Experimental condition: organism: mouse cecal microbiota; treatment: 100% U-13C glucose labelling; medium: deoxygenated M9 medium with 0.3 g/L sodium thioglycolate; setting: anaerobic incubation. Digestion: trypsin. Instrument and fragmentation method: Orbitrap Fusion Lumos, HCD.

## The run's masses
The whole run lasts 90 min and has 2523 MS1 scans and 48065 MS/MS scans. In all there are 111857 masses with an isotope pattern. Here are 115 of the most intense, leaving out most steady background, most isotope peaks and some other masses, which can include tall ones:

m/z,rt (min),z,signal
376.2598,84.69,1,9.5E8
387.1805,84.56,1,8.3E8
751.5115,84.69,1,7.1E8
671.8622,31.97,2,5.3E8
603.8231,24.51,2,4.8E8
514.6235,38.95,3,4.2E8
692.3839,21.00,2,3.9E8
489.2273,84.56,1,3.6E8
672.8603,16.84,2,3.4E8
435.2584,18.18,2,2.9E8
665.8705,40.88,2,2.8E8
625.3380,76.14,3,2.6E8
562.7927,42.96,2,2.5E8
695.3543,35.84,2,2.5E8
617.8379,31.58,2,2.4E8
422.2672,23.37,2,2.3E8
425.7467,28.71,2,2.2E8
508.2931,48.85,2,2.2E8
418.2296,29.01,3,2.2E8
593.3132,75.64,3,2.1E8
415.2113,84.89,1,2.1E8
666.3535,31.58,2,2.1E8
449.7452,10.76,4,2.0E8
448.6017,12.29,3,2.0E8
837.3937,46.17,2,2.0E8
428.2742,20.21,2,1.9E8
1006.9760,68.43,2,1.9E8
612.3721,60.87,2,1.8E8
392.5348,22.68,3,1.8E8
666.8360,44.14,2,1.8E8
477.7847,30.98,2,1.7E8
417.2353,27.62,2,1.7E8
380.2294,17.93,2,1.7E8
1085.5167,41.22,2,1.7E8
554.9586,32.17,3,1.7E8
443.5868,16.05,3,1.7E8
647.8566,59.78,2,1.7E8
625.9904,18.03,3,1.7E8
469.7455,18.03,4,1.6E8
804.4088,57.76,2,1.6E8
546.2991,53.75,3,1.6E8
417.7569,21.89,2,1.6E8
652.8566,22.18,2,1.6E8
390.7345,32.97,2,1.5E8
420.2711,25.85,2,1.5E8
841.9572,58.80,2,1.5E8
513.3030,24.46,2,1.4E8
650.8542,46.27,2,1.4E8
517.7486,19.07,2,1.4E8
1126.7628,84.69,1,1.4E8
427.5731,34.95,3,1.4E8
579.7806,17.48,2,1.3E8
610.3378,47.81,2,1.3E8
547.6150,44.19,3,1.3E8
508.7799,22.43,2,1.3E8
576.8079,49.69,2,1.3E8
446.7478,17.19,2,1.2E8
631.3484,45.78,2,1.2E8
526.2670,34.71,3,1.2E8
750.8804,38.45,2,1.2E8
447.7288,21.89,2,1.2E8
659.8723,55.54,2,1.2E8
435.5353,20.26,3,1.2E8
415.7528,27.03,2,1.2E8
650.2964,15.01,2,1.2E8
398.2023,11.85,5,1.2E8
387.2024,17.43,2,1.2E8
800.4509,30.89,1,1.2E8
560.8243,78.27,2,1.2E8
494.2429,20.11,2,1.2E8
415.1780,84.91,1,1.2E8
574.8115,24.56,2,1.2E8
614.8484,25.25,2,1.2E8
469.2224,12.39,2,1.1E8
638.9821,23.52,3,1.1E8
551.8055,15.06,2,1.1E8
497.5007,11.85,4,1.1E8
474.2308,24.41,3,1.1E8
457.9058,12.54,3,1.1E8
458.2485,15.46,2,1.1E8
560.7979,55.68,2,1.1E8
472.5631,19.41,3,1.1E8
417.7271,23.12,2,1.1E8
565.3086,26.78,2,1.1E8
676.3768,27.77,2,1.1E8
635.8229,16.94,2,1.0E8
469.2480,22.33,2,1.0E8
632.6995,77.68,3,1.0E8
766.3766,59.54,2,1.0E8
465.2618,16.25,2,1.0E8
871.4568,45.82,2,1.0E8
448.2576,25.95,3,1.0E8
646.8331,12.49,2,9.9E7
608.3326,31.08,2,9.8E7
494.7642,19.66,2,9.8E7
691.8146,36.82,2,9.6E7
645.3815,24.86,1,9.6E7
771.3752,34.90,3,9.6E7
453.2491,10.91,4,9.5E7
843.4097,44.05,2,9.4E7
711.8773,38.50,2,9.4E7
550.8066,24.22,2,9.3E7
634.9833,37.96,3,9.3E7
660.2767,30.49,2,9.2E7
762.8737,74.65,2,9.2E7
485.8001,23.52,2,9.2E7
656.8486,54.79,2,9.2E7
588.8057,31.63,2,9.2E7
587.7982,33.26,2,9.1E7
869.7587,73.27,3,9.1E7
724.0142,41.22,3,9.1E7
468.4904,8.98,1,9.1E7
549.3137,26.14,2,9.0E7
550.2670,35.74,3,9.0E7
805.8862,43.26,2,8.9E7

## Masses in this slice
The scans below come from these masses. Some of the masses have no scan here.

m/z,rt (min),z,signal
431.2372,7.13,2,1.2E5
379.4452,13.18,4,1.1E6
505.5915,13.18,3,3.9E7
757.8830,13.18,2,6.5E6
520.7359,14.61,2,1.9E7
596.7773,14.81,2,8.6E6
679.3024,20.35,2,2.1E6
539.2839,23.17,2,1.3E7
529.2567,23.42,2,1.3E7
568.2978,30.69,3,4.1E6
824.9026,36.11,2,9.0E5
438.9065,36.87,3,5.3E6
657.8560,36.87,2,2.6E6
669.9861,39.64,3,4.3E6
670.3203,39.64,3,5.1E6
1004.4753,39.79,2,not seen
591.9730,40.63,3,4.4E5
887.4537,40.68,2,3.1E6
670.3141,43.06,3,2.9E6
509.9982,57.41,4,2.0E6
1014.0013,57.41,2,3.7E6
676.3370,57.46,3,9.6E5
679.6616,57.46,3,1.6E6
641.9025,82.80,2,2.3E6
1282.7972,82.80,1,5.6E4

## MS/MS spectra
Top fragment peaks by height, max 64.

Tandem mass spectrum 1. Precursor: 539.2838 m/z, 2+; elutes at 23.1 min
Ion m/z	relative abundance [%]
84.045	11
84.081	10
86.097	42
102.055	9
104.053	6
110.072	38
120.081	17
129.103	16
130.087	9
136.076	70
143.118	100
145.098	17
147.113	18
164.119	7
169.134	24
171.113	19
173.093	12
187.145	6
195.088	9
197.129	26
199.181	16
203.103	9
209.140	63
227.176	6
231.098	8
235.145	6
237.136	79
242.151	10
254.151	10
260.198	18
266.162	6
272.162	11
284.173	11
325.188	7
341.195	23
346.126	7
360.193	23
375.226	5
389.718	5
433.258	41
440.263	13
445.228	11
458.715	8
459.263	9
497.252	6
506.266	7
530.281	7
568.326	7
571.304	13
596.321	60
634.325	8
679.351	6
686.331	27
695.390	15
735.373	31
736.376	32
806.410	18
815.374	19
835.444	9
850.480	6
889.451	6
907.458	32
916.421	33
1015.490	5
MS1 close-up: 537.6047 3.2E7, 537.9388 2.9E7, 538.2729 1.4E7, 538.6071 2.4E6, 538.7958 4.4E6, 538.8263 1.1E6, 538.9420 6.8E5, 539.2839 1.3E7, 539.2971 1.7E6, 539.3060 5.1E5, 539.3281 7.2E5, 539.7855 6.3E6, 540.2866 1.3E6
What it could be:
* GITATQMDIK 0.99
Fragment assignments:
mz,ion
84.045,imm. Q-NH3
84.081,imm. K-NH3
86.097,imm. L/I
104.053,imm. M
129.103,y1-H2O
130.087,y1-NH3
143.118,a2
147.113,y1
171.113,b2
254.151,b3-H2O
260.198,y2
272.162,b3
325.188,b4-H2O
375.226,y3
445.228,y8-H2O 2+
506.266,y4
530.281,precursor-H2O 2+
634.325,y5
735.373,y6
806.410,y7
889.451,y8-H2O
907.458,y8
Likely interfering peptide: AAVVGYGNIGR (2+, m/z 538.80): b3 242.151, y6 679.351, y7 736.376, y8 835.444

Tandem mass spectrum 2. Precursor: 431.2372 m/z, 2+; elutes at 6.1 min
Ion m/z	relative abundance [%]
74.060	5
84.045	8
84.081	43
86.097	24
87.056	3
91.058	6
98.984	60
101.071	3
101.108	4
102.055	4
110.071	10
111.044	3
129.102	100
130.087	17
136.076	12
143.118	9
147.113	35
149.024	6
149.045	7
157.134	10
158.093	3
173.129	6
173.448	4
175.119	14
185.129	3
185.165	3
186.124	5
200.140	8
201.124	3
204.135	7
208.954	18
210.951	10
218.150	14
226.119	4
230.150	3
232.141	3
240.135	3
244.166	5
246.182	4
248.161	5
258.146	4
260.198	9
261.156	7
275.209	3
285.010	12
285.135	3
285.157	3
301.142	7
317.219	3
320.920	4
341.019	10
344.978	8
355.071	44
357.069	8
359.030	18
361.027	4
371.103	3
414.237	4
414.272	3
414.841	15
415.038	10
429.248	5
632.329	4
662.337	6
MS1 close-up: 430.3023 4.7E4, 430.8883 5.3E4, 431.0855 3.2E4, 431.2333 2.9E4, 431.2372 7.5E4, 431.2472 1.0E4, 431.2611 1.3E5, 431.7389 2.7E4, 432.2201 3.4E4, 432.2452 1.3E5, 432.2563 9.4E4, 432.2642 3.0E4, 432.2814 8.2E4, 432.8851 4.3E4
What it could be: not identified

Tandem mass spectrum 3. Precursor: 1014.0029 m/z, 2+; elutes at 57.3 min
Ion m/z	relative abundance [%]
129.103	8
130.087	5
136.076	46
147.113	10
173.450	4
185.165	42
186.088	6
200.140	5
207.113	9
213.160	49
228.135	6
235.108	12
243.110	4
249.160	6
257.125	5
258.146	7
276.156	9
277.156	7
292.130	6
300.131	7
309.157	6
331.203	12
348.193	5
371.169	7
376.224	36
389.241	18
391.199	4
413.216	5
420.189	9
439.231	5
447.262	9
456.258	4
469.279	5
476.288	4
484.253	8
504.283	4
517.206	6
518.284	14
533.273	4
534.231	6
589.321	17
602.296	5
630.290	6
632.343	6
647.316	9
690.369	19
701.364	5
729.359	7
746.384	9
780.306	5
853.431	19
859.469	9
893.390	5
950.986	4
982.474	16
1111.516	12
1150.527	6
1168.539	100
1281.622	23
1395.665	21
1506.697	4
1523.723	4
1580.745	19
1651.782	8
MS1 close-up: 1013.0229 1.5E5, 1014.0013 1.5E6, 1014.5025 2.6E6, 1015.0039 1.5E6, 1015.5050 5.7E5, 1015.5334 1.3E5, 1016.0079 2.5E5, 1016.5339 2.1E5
What it could be:
* VLYAGQNIGEEYTAELEK 0.99
Fragment assignments:
mz,ion
129.103,y1-H2O
130.087,y1-NH3
136.076,imm. Y
147.113,y1
185.165,a2
186.088,internal GQ
200.140,internal NI-CO
207.113,internal YA-CO
213.160,b2
228.135,internal NI
235.108,internal YA
243.110,internal QN
249.160,internal LY-CO
257.125,internal AGQ
258.146,y2-H2O
276.156,y2
277.156,internal LY
292.130,internal YAG
300.131,internal GQN
348.193,internal LYA
371.169,internal AGQN
376.224,b3
389.241,y3
413.216,internal GQNI
420.189,internal YAGQ
447.262,b4
476.288,a5
504.283,b5
518.284,y4
589.321,y5
632.343,b6
690.369,y6
729.359,b7-NH3
746.384,b7
853.431,y7
859.469,b8
982.474,y8
1111.516,y9
1150.527,y10-H2O
1168.539,y10
1281.622,y11
1395.665,y12
1506.697,y13-NH3
1523.723,y13
1580.745,y14
1651.782,y15

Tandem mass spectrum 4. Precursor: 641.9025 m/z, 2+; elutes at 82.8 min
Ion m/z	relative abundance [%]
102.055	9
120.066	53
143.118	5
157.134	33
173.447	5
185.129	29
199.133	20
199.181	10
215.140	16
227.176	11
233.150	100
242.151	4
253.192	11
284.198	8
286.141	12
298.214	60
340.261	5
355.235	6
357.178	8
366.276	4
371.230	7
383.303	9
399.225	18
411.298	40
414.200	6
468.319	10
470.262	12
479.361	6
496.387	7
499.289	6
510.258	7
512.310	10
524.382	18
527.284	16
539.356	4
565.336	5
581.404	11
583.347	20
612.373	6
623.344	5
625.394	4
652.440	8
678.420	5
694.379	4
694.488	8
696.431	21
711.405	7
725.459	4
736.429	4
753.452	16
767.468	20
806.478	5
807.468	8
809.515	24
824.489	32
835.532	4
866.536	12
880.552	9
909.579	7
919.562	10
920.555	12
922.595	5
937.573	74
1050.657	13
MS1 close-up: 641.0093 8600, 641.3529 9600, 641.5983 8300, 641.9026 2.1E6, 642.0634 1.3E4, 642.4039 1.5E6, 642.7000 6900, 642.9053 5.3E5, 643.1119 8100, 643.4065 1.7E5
What it could be:
* ALLLLQDLGILT 0.99
Fragment assignments:
mz,ion
102.055,y1-H2O
120.066,y1
157.134,a2
185.129,b2
199.181,internal LL-CO
215.140,y2-H2O
227.176,internal LL
233.150,y2
242.151,internal LQ
284.198,internal LGI
286.141,internal DLG
298.214,b3
340.261,internal LLL
355.235,internal LLQ
357.178,internal LQD
383.303,a4
399.225,internal DLGI
411.298,b4
414.200,internal QDLG
468.319,internal LLLQ
470.262,internal LLQD
496.387,a5
524.382,b5
652.440,b6
767.468,b7
880.552,b8
909.579,a9
919.562,b9-H2O
920.555,b9-NH3
937.573,b9
1050.657,b10

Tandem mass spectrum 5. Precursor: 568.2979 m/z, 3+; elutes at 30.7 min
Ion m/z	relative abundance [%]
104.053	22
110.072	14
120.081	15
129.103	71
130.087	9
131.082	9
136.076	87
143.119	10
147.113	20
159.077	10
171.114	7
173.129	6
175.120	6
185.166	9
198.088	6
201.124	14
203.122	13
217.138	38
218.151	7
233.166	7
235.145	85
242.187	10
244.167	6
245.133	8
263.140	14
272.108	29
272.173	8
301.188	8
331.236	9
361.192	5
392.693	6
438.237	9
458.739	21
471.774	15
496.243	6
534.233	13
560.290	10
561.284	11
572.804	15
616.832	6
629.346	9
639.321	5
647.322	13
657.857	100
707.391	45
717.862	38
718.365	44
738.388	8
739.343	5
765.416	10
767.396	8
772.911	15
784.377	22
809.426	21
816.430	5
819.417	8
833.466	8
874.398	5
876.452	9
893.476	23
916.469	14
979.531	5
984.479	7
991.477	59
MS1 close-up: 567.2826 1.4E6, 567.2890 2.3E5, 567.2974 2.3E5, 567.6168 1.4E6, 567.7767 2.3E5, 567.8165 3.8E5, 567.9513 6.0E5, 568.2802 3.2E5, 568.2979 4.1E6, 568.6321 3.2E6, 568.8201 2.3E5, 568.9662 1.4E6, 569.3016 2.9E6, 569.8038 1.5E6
What it could be:
* ASMVGISDTRPAADLAK 0.99
Fragment assignments:
mz,ion
104.053,imm. M
129.103,y1-H2O
130.087,y1-NH3
131.082,a2
147.113,y1
159.077,b2
201.124,y2-NH3
218.151,y2
272.108,b3-H2O
331.236,y3
471.774,y9 2+
572.804,y11 2+
629.346,y12 2+
657.857,y13 2+
707.391,y14 2+
772.911,y15 2+
816.430,y16 2+

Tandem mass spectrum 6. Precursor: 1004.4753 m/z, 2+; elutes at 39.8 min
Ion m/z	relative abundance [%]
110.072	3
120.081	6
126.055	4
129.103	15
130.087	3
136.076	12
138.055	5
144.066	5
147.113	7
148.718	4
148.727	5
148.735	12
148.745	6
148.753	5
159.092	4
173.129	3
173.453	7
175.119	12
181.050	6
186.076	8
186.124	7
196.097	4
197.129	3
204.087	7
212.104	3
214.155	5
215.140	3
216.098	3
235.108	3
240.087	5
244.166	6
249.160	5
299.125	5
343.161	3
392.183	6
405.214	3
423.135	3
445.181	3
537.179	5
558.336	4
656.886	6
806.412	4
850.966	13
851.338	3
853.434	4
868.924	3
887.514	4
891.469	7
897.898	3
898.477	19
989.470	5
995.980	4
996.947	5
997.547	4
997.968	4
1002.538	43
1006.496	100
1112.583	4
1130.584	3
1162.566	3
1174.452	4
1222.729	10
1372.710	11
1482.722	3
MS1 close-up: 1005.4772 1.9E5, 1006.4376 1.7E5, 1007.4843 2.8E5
What it could be:
* C[Carbamidomethyl]DFNVPLKNGEITDETR 0.90
Fragment assignments:
mz,ion
120.081,imm. F
175.119,y1
405.214,y3
423.135,b3
537.179,b4
1162.566,y10
1372.710,y12

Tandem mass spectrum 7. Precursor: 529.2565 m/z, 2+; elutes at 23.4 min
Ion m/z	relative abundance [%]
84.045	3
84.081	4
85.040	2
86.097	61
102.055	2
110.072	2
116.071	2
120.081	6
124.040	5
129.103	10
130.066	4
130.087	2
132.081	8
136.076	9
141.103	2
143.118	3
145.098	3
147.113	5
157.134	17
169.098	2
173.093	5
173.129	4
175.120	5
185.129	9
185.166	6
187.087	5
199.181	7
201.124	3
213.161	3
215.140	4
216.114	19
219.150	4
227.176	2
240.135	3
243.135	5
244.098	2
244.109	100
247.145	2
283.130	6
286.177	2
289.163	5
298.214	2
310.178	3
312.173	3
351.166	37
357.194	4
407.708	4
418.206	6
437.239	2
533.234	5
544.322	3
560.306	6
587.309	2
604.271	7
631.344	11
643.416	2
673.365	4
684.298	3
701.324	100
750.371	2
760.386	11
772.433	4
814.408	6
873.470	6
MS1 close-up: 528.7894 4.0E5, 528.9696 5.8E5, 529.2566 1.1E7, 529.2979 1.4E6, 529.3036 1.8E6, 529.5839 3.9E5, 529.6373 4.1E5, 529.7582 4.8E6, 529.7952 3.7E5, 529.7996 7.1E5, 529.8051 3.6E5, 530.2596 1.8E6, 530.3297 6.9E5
What it could be:
* GWIPADENR 0.99
Fragment assignments:
mz,ion
84.045,imm. E-H2O
86.097,imm. L/I
102.055,imm. E
141.103,internal PA-CO
169.098,internal PA
175.120,y1
216.114,a2
244.109,b2
289.163,y2
351.166,y6 2+
357.194,b3
407.708,y7 2+
418.206,y3
533.234,y4
604.271,y5
684.298,y6-NH3
701.324,y6
814.408,y7
Likely interfering peptide: ALIEAGADAVK (2+, m/z 529.30): y1 147.113, b2 185.129, b3 298.214, y6 560.306, y7 631.344, y8 760.386, y9 873.470

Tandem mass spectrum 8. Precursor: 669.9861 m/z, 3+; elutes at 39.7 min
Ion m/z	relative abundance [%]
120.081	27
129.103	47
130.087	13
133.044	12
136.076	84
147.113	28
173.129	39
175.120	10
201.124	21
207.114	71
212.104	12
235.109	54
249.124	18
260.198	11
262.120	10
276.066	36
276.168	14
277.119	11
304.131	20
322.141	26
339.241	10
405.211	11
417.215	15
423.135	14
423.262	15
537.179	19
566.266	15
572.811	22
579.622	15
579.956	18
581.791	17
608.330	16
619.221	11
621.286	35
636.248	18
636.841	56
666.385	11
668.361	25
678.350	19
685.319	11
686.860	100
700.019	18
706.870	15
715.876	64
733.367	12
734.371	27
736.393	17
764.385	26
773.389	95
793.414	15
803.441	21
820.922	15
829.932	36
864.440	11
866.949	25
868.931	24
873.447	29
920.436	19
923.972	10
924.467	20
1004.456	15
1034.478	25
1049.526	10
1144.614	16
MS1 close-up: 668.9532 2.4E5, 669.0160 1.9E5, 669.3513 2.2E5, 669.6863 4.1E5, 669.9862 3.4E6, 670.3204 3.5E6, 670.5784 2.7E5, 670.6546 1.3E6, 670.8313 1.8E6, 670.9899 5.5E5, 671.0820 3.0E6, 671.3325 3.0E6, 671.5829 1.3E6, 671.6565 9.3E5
Same neutral mass as scan 6, at another charge and at about the same time. The peaks in common include scan 6's b3, b4, y1 and y3.
What it could be:
* C[Carbamidomethyl]DFNVPLKNGEITDETR 0.99
Fragment assignments:
mz,ion
120.081,imm. F
133.044,a1
175.120,y1
276.066,b2
276.168,y2
339.241,internal PLK
405.211,y3
423.135,b3
537.179,b4
581.791,y10 2+
619.221,b5-NH3
621.286,y5
636.248,b5
678.350,y12-NH3 2+
686.860,y12 2+
734.371,y6
736.393,y13 2+
793.414,y14 2+
866.949,y15 2+
920.436,y8
924.467,y16 2+
1034.478,y9
Likely interfering peptide: YASLMGPNTSLDGTGAGGNIHKDYIK (4+, m/z 670.83): y1 147.113, b2 235.109, y2 260.198, b3 322.141, y3 423.262, b5 566.266, y5 666.385, y6 803.441, y10 1144.614

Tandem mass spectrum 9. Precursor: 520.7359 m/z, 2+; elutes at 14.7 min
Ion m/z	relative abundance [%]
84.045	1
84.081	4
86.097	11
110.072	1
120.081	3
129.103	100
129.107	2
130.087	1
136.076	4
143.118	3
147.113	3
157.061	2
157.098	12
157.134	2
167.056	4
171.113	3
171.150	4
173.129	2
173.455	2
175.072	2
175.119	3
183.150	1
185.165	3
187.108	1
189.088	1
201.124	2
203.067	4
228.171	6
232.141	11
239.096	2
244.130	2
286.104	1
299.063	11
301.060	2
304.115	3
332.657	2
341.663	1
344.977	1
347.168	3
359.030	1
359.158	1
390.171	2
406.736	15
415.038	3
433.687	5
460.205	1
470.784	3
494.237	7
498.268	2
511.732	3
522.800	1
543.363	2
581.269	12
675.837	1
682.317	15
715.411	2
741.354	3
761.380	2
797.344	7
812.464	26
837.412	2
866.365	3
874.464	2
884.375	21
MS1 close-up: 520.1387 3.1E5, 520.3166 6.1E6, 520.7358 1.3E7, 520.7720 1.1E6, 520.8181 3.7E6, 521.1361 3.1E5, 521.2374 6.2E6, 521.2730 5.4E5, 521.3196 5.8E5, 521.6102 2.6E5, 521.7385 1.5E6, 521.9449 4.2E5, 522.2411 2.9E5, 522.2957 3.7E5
What it could be:
* GVSDTSFDGR 0.99
Fragment assignments:
mz,ion
120.081,imm. F
129.103,a2
157.098,b2
175.072,internal SD-CO
175.119,y1
187.108,internal VS
189.088,internal TS
203.067,internal SD
232.141,y2
244.130,b3
286.104,internal SDT-H2O
304.115,internal SDT
332.657,y6-H2O 2+
341.663,y6 2+
347.168,y3
359.158,b4
390.171,y7-H2O 2+
433.687,y8-H2O 2+
460.205,b5
494.237,y4
511.732,precursor-H2O 2+
581.269,y5
682.317,y6
797.344,y7
884.375,y8

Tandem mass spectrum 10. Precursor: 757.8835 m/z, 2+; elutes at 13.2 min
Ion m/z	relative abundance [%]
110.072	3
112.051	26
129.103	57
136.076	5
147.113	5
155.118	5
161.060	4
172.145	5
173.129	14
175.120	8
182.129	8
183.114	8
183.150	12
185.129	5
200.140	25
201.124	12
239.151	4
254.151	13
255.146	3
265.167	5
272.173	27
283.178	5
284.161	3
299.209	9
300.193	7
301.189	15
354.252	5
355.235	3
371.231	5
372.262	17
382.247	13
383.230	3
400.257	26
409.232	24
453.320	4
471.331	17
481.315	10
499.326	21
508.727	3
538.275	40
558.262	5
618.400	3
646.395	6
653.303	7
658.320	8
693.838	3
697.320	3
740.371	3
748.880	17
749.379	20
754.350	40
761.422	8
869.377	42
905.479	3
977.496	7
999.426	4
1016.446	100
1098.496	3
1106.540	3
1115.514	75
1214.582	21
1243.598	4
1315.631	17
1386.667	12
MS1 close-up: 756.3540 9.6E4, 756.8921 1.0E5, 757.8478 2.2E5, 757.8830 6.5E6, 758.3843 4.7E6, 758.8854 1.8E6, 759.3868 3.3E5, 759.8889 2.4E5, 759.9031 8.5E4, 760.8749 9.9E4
What it could be:
* KATVVFDTDEHPR 0.99
Fragment assignments:
mz,ion
110.072,imm. H
172.145,a2
173.129,internal TV-CO
175.120,y1
182.129,b2-H2O
183.114,b2-NH3
200.140,b2
201.124,internal TV
255.146,y2-NH3
272.173,y2
283.178,b3-H2O
284.161,b3-NH3
300.193,internal TVV
301.189,b3
371.231,internal ATVV
372.262,a4
382.247,b4-H2O
383.230,b4-NH3
400.257,b4
409.232,y3
471.331,a5
481.315,b5-H2O
499.326,b5
508.727,y8 2+
538.275,y4
558.262,y9 2+
618.400,a6
646.395,b6
653.303,y5
658.320,y11 2+
693.838,y12 2+
748.880,precursor-H2O 2+
749.379,precursor-NH3 2+
754.350,y6
761.422,b7
869.377,y7
977.496,b9
999.426,y8-NH3
1016.446,y8
1098.496,y9-NH3
1106.540,b10
1115.514,y9
1214.582,y10
1243.598,b11
1315.631,y11
1386.667,y12

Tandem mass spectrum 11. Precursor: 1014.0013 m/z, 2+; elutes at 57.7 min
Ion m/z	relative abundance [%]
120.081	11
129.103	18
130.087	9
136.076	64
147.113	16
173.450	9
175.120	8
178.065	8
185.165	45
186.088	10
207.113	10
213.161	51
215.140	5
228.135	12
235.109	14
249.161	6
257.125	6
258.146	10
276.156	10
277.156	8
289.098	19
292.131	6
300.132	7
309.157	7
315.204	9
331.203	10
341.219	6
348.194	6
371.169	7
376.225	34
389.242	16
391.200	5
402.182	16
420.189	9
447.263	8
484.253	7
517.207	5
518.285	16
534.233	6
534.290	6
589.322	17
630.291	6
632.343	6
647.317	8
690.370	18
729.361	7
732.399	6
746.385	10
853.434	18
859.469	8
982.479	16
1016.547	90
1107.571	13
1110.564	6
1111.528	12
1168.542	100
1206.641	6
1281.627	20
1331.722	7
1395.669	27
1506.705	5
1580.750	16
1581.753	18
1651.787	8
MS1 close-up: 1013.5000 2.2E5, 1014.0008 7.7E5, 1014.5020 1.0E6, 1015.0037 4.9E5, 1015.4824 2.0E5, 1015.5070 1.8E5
The same precursor as scan 3 and at about the same time. The peaks in common include that scan's y7, y8, y9, y10, y11, y12, y14 and y15.
What it could be:
* VLYAGQNIGEEYTAELEK 0.99
Fragment assignments:
mz,ion
129.103,y1-H2O
130.087,y1-NH3
136.076,imm. Y
147.113,y1
185.165,a2
186.088,internal GQ
207.113,internal YA-CO
213.161,b2
228.135,internal NI
235.109,internal YA
249.161,internal LY-CO
257.125,internal AGQ
258.146,y2-H2O
276.156,y2
277.156,internal LY
292.131,internal YAG
300.132,internal GQN
348.194,internal LYA
371.169,internal AGQN
376.225,b3
389.242,y3
420.189,internal YAGQ
447.263,b4
518.285,y4
589.322,y5
632.343,b6
690.370,y6
729.361,b7-NH3
746.385,b7
853.434,y7
859.469,b8
982.479,y8
1111.528,y9
1168.542,y10
1281.627,y11
1395.669,y12
1506.705,y13-NH3
1580.750,y14
1581.753,y14 isotope
1651.787,y15

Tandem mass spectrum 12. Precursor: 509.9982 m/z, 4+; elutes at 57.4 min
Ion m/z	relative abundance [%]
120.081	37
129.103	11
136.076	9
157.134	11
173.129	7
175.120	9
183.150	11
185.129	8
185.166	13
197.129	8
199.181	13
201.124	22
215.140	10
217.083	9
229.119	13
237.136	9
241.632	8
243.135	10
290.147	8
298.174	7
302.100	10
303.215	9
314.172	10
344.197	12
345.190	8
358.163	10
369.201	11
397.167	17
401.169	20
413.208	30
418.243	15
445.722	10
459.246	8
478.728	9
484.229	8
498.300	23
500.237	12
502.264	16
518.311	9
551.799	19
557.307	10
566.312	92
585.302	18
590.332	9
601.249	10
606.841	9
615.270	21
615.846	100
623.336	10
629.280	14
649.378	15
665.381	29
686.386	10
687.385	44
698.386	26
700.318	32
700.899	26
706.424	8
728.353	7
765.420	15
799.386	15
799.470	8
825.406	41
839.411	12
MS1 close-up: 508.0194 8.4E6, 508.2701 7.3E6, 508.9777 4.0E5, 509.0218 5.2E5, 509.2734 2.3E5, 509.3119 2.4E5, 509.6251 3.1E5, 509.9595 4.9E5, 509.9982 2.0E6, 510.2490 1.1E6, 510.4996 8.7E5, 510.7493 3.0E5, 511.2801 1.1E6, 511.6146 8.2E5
What it could be:
* VHC[Carbamidomethyl]IITDIEMPIMDGHR 0.99
Fragment assignments:
mz,ion
175.120,y1
237.136,b2
369.201,y3
397.167,b3
413.208,y7 2+
478.728,y8 2+
484.229,y4
615.270,y5
623.336,b5
728.353,y6
825.406,y7
839.411,b7

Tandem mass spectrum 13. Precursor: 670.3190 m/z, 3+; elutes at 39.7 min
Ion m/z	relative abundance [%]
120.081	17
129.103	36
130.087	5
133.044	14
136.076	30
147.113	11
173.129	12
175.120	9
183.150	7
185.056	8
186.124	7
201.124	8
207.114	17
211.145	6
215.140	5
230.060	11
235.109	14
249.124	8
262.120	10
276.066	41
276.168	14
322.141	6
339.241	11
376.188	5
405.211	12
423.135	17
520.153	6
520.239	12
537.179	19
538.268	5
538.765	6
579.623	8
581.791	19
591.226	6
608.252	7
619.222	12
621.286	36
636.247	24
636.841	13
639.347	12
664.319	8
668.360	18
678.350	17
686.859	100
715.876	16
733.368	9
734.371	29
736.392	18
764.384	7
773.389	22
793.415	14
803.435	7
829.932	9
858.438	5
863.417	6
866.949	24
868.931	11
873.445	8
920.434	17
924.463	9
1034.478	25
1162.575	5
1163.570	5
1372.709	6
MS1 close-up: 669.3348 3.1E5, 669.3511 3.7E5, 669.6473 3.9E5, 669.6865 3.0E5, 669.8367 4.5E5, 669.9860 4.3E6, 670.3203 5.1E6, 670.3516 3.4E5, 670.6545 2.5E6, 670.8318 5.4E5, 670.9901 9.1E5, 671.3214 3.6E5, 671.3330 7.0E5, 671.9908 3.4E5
What it could be:
* C[Carbamidomethyl]DFNVPLKNGEITDETR picked at isotope +1 0.99
Fragment assignments:
mz,ion
120.081,imm. F
133.044,a1
175.120,y1
183.150,internal PL-CO
211.145,internal PL
215.140,internal IT
262.120,internal FN
276.066,b2
276.168,y2
339.241,internal PLK
405.211,y3
423.135,b3
520.153,b4-NH3
520.239,y4
537.179,b4
581.791,y10 2+
608.252,a5
619.222,b5-NH3
621.286,y5
636.247,b5
639.347,internal PLKNGE
664.319,precursor-NH3 3+
678.350,y12-NH3 2+
686.859,y12 2+
734.371,y6
736.392,y13 2+
793.415,y14 2+
858.438,y15-NH3 2+
863.417,y7
866.949,y15 2+
920.434,y8
924.463,y16 2+
1034.478,y9
1162.575,y10
1163.570,y10 isotope
1372.709,y12

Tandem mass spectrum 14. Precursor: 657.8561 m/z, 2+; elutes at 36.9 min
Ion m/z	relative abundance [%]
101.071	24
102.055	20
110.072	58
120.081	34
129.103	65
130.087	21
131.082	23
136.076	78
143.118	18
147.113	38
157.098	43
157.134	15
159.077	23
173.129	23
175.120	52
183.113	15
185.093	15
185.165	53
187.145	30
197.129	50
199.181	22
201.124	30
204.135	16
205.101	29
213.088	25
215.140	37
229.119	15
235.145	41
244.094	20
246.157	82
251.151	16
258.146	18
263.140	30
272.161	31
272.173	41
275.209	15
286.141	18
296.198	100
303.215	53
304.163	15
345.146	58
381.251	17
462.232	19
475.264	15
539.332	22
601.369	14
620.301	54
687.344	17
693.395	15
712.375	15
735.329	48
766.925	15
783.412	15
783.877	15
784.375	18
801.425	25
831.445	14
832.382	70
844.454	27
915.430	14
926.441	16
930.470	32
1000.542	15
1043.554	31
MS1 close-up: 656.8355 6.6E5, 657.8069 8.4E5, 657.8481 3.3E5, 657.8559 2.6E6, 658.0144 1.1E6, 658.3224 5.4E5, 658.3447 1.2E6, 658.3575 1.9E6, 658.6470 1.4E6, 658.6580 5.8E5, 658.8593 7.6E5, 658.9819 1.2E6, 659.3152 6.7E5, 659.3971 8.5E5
What it could be:
* SAILEFDHGVVK 0.99
Fragment assignments:
mz,ion
102.055,imm. E
110.072,imm. H
120.081,imm. F
129.103,y1-H2O
130.087,y1-NH3
131.082,a2
147.113,y1
159.077,b2
272.161,b3
539.332,y5
783.412,y7-H2O
801.425,y7
930.470,y8
1043.554,y9

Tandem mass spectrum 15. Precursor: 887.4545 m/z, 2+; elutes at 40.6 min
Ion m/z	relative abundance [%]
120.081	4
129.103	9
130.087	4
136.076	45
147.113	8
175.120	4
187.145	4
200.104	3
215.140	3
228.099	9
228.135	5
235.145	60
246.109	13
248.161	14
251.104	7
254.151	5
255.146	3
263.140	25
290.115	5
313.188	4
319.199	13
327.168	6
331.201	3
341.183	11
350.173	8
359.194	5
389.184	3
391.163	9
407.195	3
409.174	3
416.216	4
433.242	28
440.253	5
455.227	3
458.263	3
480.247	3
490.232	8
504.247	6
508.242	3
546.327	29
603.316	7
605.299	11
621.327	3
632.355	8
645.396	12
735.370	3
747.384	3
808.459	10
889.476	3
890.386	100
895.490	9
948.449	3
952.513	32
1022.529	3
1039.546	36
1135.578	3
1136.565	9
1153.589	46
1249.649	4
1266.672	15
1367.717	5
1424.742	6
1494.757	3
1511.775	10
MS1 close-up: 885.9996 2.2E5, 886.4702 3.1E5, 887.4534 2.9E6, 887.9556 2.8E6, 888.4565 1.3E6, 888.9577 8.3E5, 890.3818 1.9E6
What it could be:
* VYSGTLNSGSYVLNATK 0.99
Fragment assignments:
mz,ion
129.103,y1-H2O
130.087,y1-NH3
136.076,imm. Y
147.113,y1
187.145,internal TL-CO
215.140,internal TL
228.099,internal SGT-H2O
228.135,internal LN
235.145,a2
246.109,internal SGT
248.161,y2
251.104,internal YS
263.140,b2
319.199,y3
350.173,b3
359.194,internal SGTL
389.184,b4-H2O
407.195,b4
409.174,internal YSGT
416.216,y4-NH3
433.242,y4
480.247,a5
490.232,b5-H2O
508.242,b5
546.327,y5
603.316,b6-H2O
621.327,b6
645.396,y6
735.370,b7
747.384,y15-H2O 2+
808.459,y7
895.490,y8
948.449,b10-H2O
952.513,y9
1039.546,y10
1135.578,y11-H2O
1136.565,y11-NH3
1153.589,y11
1249.649,y12-NH3
1266.672,y12
1367.717,y13
1424.742,y14
1494.757,y15-NH3
1511.775,y15

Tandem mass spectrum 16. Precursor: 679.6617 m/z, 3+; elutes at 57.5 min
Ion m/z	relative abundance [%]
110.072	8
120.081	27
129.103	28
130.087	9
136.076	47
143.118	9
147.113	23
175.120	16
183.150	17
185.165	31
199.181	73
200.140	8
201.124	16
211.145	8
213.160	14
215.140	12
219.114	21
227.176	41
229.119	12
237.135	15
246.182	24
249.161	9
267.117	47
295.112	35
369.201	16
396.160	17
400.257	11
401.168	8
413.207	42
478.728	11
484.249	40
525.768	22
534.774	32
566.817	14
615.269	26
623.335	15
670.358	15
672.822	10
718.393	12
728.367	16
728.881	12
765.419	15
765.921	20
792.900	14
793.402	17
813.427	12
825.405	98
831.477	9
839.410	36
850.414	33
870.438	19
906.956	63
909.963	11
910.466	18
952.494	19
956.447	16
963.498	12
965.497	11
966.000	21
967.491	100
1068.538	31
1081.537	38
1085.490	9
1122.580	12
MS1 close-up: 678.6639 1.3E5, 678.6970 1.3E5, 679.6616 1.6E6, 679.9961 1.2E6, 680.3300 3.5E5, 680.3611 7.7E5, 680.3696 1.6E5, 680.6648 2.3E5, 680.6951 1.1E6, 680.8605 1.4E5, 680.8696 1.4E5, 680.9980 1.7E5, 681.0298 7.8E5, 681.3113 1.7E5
The same neutral mass as scan 12, in a different charge state and at about the same time. The peaks in common include scan 12's b5, b7, y1, y3, y5, y7, y7 2+ and y8 2+.
What it could be:
* VHC[Carbamidomethyl]IITDIEMPIMDGHR 0.99
Fragment assignments:
mz,ion
110.072,imm. H
175.120,y1
237.135,b2
369.201,y3
413.207,y7 2+
478.728,y8 2+
615.269,y5
623.335,b5
825.405,y7
839.410,b7
952.494,b8
956.447,y8
1081.537,b9
1085.490,y9

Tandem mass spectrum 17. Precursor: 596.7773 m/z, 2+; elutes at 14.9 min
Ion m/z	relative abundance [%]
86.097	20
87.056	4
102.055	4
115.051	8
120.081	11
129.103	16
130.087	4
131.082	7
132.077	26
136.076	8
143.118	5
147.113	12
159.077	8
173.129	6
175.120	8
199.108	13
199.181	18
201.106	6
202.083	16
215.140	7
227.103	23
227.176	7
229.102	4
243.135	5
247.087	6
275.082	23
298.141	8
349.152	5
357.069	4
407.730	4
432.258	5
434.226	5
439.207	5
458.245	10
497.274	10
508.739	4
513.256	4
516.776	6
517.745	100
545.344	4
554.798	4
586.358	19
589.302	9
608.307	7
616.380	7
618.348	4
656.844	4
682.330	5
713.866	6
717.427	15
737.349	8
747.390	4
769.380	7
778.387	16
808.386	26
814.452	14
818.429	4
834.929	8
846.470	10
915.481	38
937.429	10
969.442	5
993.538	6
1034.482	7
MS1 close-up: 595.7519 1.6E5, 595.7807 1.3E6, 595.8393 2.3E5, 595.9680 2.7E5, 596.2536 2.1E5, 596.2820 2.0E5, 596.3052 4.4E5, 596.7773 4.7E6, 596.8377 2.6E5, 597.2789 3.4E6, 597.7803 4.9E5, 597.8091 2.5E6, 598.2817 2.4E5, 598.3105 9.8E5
What it could be:
* ASPEAEANFEK 0.99
Fragment assignments:
mz,ion
87.056,imm. N
102.055,imm. E
120.081,imm. F
129.103,y1-H2O
130.087,y1-NH3
131.082,a2
147.113,y1
159.077,b2
298.141,internal PEA
508.739,y9-H2O 2+
517.745,y9 2+
608.307,y5
737.349,y6
808.386,y7
937.429,y8
1034.482,y9

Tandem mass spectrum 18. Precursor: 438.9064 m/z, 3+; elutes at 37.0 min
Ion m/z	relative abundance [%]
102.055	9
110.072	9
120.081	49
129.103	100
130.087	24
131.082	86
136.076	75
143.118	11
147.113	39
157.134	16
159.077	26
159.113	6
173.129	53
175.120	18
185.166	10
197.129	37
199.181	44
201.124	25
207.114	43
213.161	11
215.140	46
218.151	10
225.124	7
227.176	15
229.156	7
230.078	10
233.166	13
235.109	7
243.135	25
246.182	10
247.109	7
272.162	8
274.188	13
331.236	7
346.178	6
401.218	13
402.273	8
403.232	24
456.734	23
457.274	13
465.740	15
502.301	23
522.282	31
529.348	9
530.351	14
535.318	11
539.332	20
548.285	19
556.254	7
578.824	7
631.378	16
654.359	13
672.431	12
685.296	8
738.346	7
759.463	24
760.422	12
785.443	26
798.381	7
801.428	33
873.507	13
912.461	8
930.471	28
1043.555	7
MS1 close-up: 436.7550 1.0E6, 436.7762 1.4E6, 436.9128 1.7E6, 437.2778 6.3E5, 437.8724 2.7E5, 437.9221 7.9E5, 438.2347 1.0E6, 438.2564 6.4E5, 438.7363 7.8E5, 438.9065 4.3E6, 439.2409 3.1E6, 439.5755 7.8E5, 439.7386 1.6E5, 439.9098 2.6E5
The same neutral mass as scan 14, at another charge and at about the same time. The peaks in common include scan 14's b2, b3, y1, y5, y7, y8 and y9.
What it could be:
* SAILEFDHGVVK 0.99
Fragment assignments:
mz,ion
102.055,imm. E
110.072,imm. H
120.081,imm. F
129.103,y1-H2O
130.087,y1-NH3
131.082,a2
147.113,y1
159.077,b2
173.129,y3 2+
229.156,y2-NH3
246.182,y2
272.162,b3
401.218,y7 2+
402.273,y4
456.734,y8-H2O 2+
465.740,y8 2+
522.282,y9 2+
539.332,y5
578.824,y10 2+
654.359,y6
801.428,y7
912.461,y8-H2O
930.471,y8
1043.555,y9

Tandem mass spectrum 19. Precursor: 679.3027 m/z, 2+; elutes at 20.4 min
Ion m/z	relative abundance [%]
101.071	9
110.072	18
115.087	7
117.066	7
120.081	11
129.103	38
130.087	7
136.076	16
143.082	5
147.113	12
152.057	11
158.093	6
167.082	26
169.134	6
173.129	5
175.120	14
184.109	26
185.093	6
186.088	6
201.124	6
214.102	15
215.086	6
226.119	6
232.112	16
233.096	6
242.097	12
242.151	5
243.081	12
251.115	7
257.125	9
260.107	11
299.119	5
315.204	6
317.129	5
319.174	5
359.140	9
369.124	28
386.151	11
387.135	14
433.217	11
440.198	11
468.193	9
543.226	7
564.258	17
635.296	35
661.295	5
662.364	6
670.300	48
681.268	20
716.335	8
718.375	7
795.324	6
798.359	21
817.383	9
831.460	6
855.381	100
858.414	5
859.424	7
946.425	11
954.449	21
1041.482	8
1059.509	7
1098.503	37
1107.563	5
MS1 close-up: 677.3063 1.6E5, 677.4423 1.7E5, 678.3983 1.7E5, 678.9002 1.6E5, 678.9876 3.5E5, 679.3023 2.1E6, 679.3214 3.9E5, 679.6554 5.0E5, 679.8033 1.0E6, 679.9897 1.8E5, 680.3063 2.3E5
What it could be:
* QMGSVGYAMNSGR 0.99
Fragment assignments:
mz,ion
101.071,a1
136.076,imm. Y
158.093,y1-NH3
175.120,y1
232.112,a2
242.097,b2-H2O
243.081,b2-NH3
260.107,b2
299.119,b3-H2O
317.129,b3
319.174,y3
386.151,b4-H2O
387.135,b4-NH3
433.217,y4
543.226,b6-NH3
564.258,y5
635.296,y6
670.300,precursor-H2O 2+
798.359,y7
855.381,y8
954.449,y9
1041.482,y10
1098.503,y11

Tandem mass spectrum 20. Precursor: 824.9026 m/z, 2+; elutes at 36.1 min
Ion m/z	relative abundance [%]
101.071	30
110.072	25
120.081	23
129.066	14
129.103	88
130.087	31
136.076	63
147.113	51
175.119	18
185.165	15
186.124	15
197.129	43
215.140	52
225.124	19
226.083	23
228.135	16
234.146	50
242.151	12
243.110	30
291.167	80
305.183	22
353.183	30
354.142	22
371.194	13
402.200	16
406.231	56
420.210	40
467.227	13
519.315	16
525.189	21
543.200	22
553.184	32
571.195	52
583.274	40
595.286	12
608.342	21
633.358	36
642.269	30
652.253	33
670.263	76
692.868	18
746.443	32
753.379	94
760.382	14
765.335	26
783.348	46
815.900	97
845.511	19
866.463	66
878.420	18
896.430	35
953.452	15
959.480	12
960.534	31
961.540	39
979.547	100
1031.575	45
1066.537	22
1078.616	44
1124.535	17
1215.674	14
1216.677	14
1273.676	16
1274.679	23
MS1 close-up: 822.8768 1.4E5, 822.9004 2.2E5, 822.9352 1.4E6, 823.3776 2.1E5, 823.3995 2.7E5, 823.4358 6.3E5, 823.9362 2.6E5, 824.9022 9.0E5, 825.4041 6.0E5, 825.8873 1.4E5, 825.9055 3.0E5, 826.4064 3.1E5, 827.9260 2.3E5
What it could be: none found

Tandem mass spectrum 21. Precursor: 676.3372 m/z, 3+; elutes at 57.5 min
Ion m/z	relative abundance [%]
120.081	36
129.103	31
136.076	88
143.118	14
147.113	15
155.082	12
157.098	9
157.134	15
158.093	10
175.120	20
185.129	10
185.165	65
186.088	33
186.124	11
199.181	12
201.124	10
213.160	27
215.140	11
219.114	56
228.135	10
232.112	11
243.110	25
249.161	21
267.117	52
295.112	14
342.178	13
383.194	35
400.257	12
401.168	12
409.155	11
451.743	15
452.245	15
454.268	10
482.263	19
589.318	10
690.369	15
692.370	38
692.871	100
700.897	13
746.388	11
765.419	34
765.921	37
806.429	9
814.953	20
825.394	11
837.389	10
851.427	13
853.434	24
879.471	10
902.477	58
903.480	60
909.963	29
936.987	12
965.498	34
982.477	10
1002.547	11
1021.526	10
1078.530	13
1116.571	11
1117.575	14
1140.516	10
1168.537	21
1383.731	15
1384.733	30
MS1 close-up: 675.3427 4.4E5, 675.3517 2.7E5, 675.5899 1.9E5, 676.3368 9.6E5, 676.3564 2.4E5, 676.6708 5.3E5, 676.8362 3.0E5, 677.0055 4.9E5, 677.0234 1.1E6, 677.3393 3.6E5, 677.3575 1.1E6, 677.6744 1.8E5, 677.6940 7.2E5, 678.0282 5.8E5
Same neutral mass as scan 3, at another charge and at about the same time. The peaks in common include that scan's b2, b7, y1, y5, y6, y7, y8 and y10.
What it could be:
* VLYAGQNIGEEYTAELEK 0.90
Fragment assignments:
mz,ion
129.103,y1-H2O
136.076,imm. Y
147.113,y1
185.165,a2
213.160,b2
589.318,y5
690.369,y6
746.388,b7
853.434,y7
982.477,y8
1168.537,y10

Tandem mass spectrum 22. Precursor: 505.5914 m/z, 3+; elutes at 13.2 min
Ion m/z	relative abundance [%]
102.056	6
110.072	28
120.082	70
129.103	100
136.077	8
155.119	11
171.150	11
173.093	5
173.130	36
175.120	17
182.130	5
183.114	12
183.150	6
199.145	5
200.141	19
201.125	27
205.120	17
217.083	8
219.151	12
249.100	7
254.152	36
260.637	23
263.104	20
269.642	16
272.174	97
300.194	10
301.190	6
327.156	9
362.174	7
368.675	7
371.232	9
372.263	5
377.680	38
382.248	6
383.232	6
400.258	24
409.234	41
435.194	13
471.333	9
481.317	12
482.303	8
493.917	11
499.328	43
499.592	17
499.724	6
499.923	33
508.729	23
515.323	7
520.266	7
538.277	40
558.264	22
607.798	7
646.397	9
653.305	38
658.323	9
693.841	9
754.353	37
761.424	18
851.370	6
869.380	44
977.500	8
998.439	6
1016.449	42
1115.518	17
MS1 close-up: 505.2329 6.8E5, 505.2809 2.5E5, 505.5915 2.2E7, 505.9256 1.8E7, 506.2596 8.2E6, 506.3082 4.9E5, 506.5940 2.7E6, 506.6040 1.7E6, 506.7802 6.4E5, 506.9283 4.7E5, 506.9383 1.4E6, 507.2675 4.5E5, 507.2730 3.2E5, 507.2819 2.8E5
Same neutral mass as scan 10, in a different charge state and at about the same time. Recurring here: scan 10's y6, y7, y8, y8 2+, y9, y9 2+, y11 2+ and y12 2+.
What it could be:
* KATVVFDTDEHPR 0.99
Fragment assignments:
mz,ion
102.056,imm. E
110.072,imm. H
120.082,imm. F
171.150,internal VV-CO
173.093,internal AT
173.130,internal TV-CO
175.120,y1
182.130,b2-H2O
183.114,b2-NH3
199.145,internal VV
200.141,b2
201.125,internal TV
205.120,y3 2+
217.083,internal DT
260.637,y4-H2O 2+
263.104,internal FD
269.642,y4 2+
272.174,y2
300.194,internal TVV
301.190,b3
327.156,y5 2+
362.174,internal VFD
368.675,y6-H2O 2+
371.232,internal ATVV
372.263,a4
377.680,y6 2+
382.248,b4-H2O
383.232,b4-NH3
400.258,b4
409.234,y3
435.194,y7 2+
471.333,a5
481.317,b5-H2O
482.303,b5-NH3
499.328,b5
499.592,precursor-H2O 3+
499.724,y8-H2O 2+
499.923,precursor-NH3 3+
508.729,y8 2+
520.266,y4-H2O
538.277,y4
558.264,y9 2+
607.798,y10 2+
646.397,b6
653.305,y5
658.323,y11 2+
693.841,y12 2+
754.353,y6
761.424,b7
851.370,y7-H2O
869.380,y7
977.500,b9
998.439,y8-H2O
1016.449,y8
1115.518,y9

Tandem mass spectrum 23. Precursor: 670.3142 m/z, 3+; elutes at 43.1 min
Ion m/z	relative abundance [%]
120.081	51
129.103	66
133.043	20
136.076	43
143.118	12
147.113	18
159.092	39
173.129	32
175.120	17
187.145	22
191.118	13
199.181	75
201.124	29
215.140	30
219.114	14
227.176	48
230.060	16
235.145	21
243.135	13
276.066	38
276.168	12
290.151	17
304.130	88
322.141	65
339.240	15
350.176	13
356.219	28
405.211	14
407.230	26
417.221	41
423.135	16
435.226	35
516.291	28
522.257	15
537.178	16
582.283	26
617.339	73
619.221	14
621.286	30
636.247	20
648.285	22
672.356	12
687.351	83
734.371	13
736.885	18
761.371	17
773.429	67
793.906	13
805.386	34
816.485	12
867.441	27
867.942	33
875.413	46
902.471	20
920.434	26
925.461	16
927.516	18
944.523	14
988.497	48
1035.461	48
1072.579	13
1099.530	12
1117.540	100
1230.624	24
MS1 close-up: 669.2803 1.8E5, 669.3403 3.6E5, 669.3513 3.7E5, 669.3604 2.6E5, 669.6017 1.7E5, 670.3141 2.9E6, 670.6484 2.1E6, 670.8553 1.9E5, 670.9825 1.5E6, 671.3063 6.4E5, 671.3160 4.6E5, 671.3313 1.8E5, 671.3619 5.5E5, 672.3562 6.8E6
Against scan 8, this peptide measures about 0.98 Da heavier. Shared peaks include that scan's b4, b5, y1, y2, y3, y5, y6 and y8. Shifted by that mass, divided by the ion's charge: scan 8's y9 to 1035.461, y10 2+ to 582.283, y12 2+ to 687.351, y13 2+ to 736.885, y14 2+ to 793.906.
What it could be:
* C[Carbamidomethyl]DFNVPLKN[Deamidated]GEITDETR 0.99
Fragment assignments:
mz,ion
120.081,imm. F
133.043,a1
175.120,y1
276.066,b2
276.168,y2
339.240,internal PLK
405.211,y3
423.135,b3
537.178,b4
582.283,y10 2+
619.221,b5-NH3
621.286,y5
636.247,b5
687.351,y12 2+
734.371,y6
736.885,y13 2+
793.906,y14 2+
867.441,y15 2+
867.942,y15 2+ isotope
920.434,y8
1035.461,y9

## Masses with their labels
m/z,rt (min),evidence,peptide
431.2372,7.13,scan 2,unassigned
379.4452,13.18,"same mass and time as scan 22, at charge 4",KATVVFDTDEHPR
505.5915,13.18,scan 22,KATVVFDTDEHPR
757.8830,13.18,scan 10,KATVVFDTDEHPR
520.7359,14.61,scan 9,GVSDTSFDGR
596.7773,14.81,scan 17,ASPEAEANFEK
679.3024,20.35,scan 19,QMGSVGYAMNSGR
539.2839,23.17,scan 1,GITATQMDIK
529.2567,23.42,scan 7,GWIPADENR
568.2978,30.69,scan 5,ASMVGISDTRPAADLAK
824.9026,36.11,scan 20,unassigned
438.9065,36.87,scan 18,SAILEFDHGVVK
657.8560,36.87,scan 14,SAILEFDHGVVK
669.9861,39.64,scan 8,C[Carbamidomethyl]DFNVPLKNGEITDETR
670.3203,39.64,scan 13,C[Carbamidomethyl]DFNVPLKNGEITDETR picked at isotope +1
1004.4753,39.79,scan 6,C[Carbamidomethyl]DFNVPLKNGEITDETR
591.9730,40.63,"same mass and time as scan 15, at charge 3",VYSGTLNSGSYVLNATK
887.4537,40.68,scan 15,VYSGTLNSGSYVLNATK
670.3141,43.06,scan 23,C[Carbamidomethyl]DFNVPLKN[Deamidated]GEITDETR
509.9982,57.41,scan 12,VHC[Carbamidomethyl]IITDIEMPIMDGHR
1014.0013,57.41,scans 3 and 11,VLYAGQNIGEEYTAELEK
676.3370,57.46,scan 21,VLYAGQNIGEEYTAELEK
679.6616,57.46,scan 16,VHC[Carbamidomethyl]IITDIEMPIMDGHR
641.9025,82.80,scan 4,ALLLLQDLGILT
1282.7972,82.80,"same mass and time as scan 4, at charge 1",ALLLLQDLGILT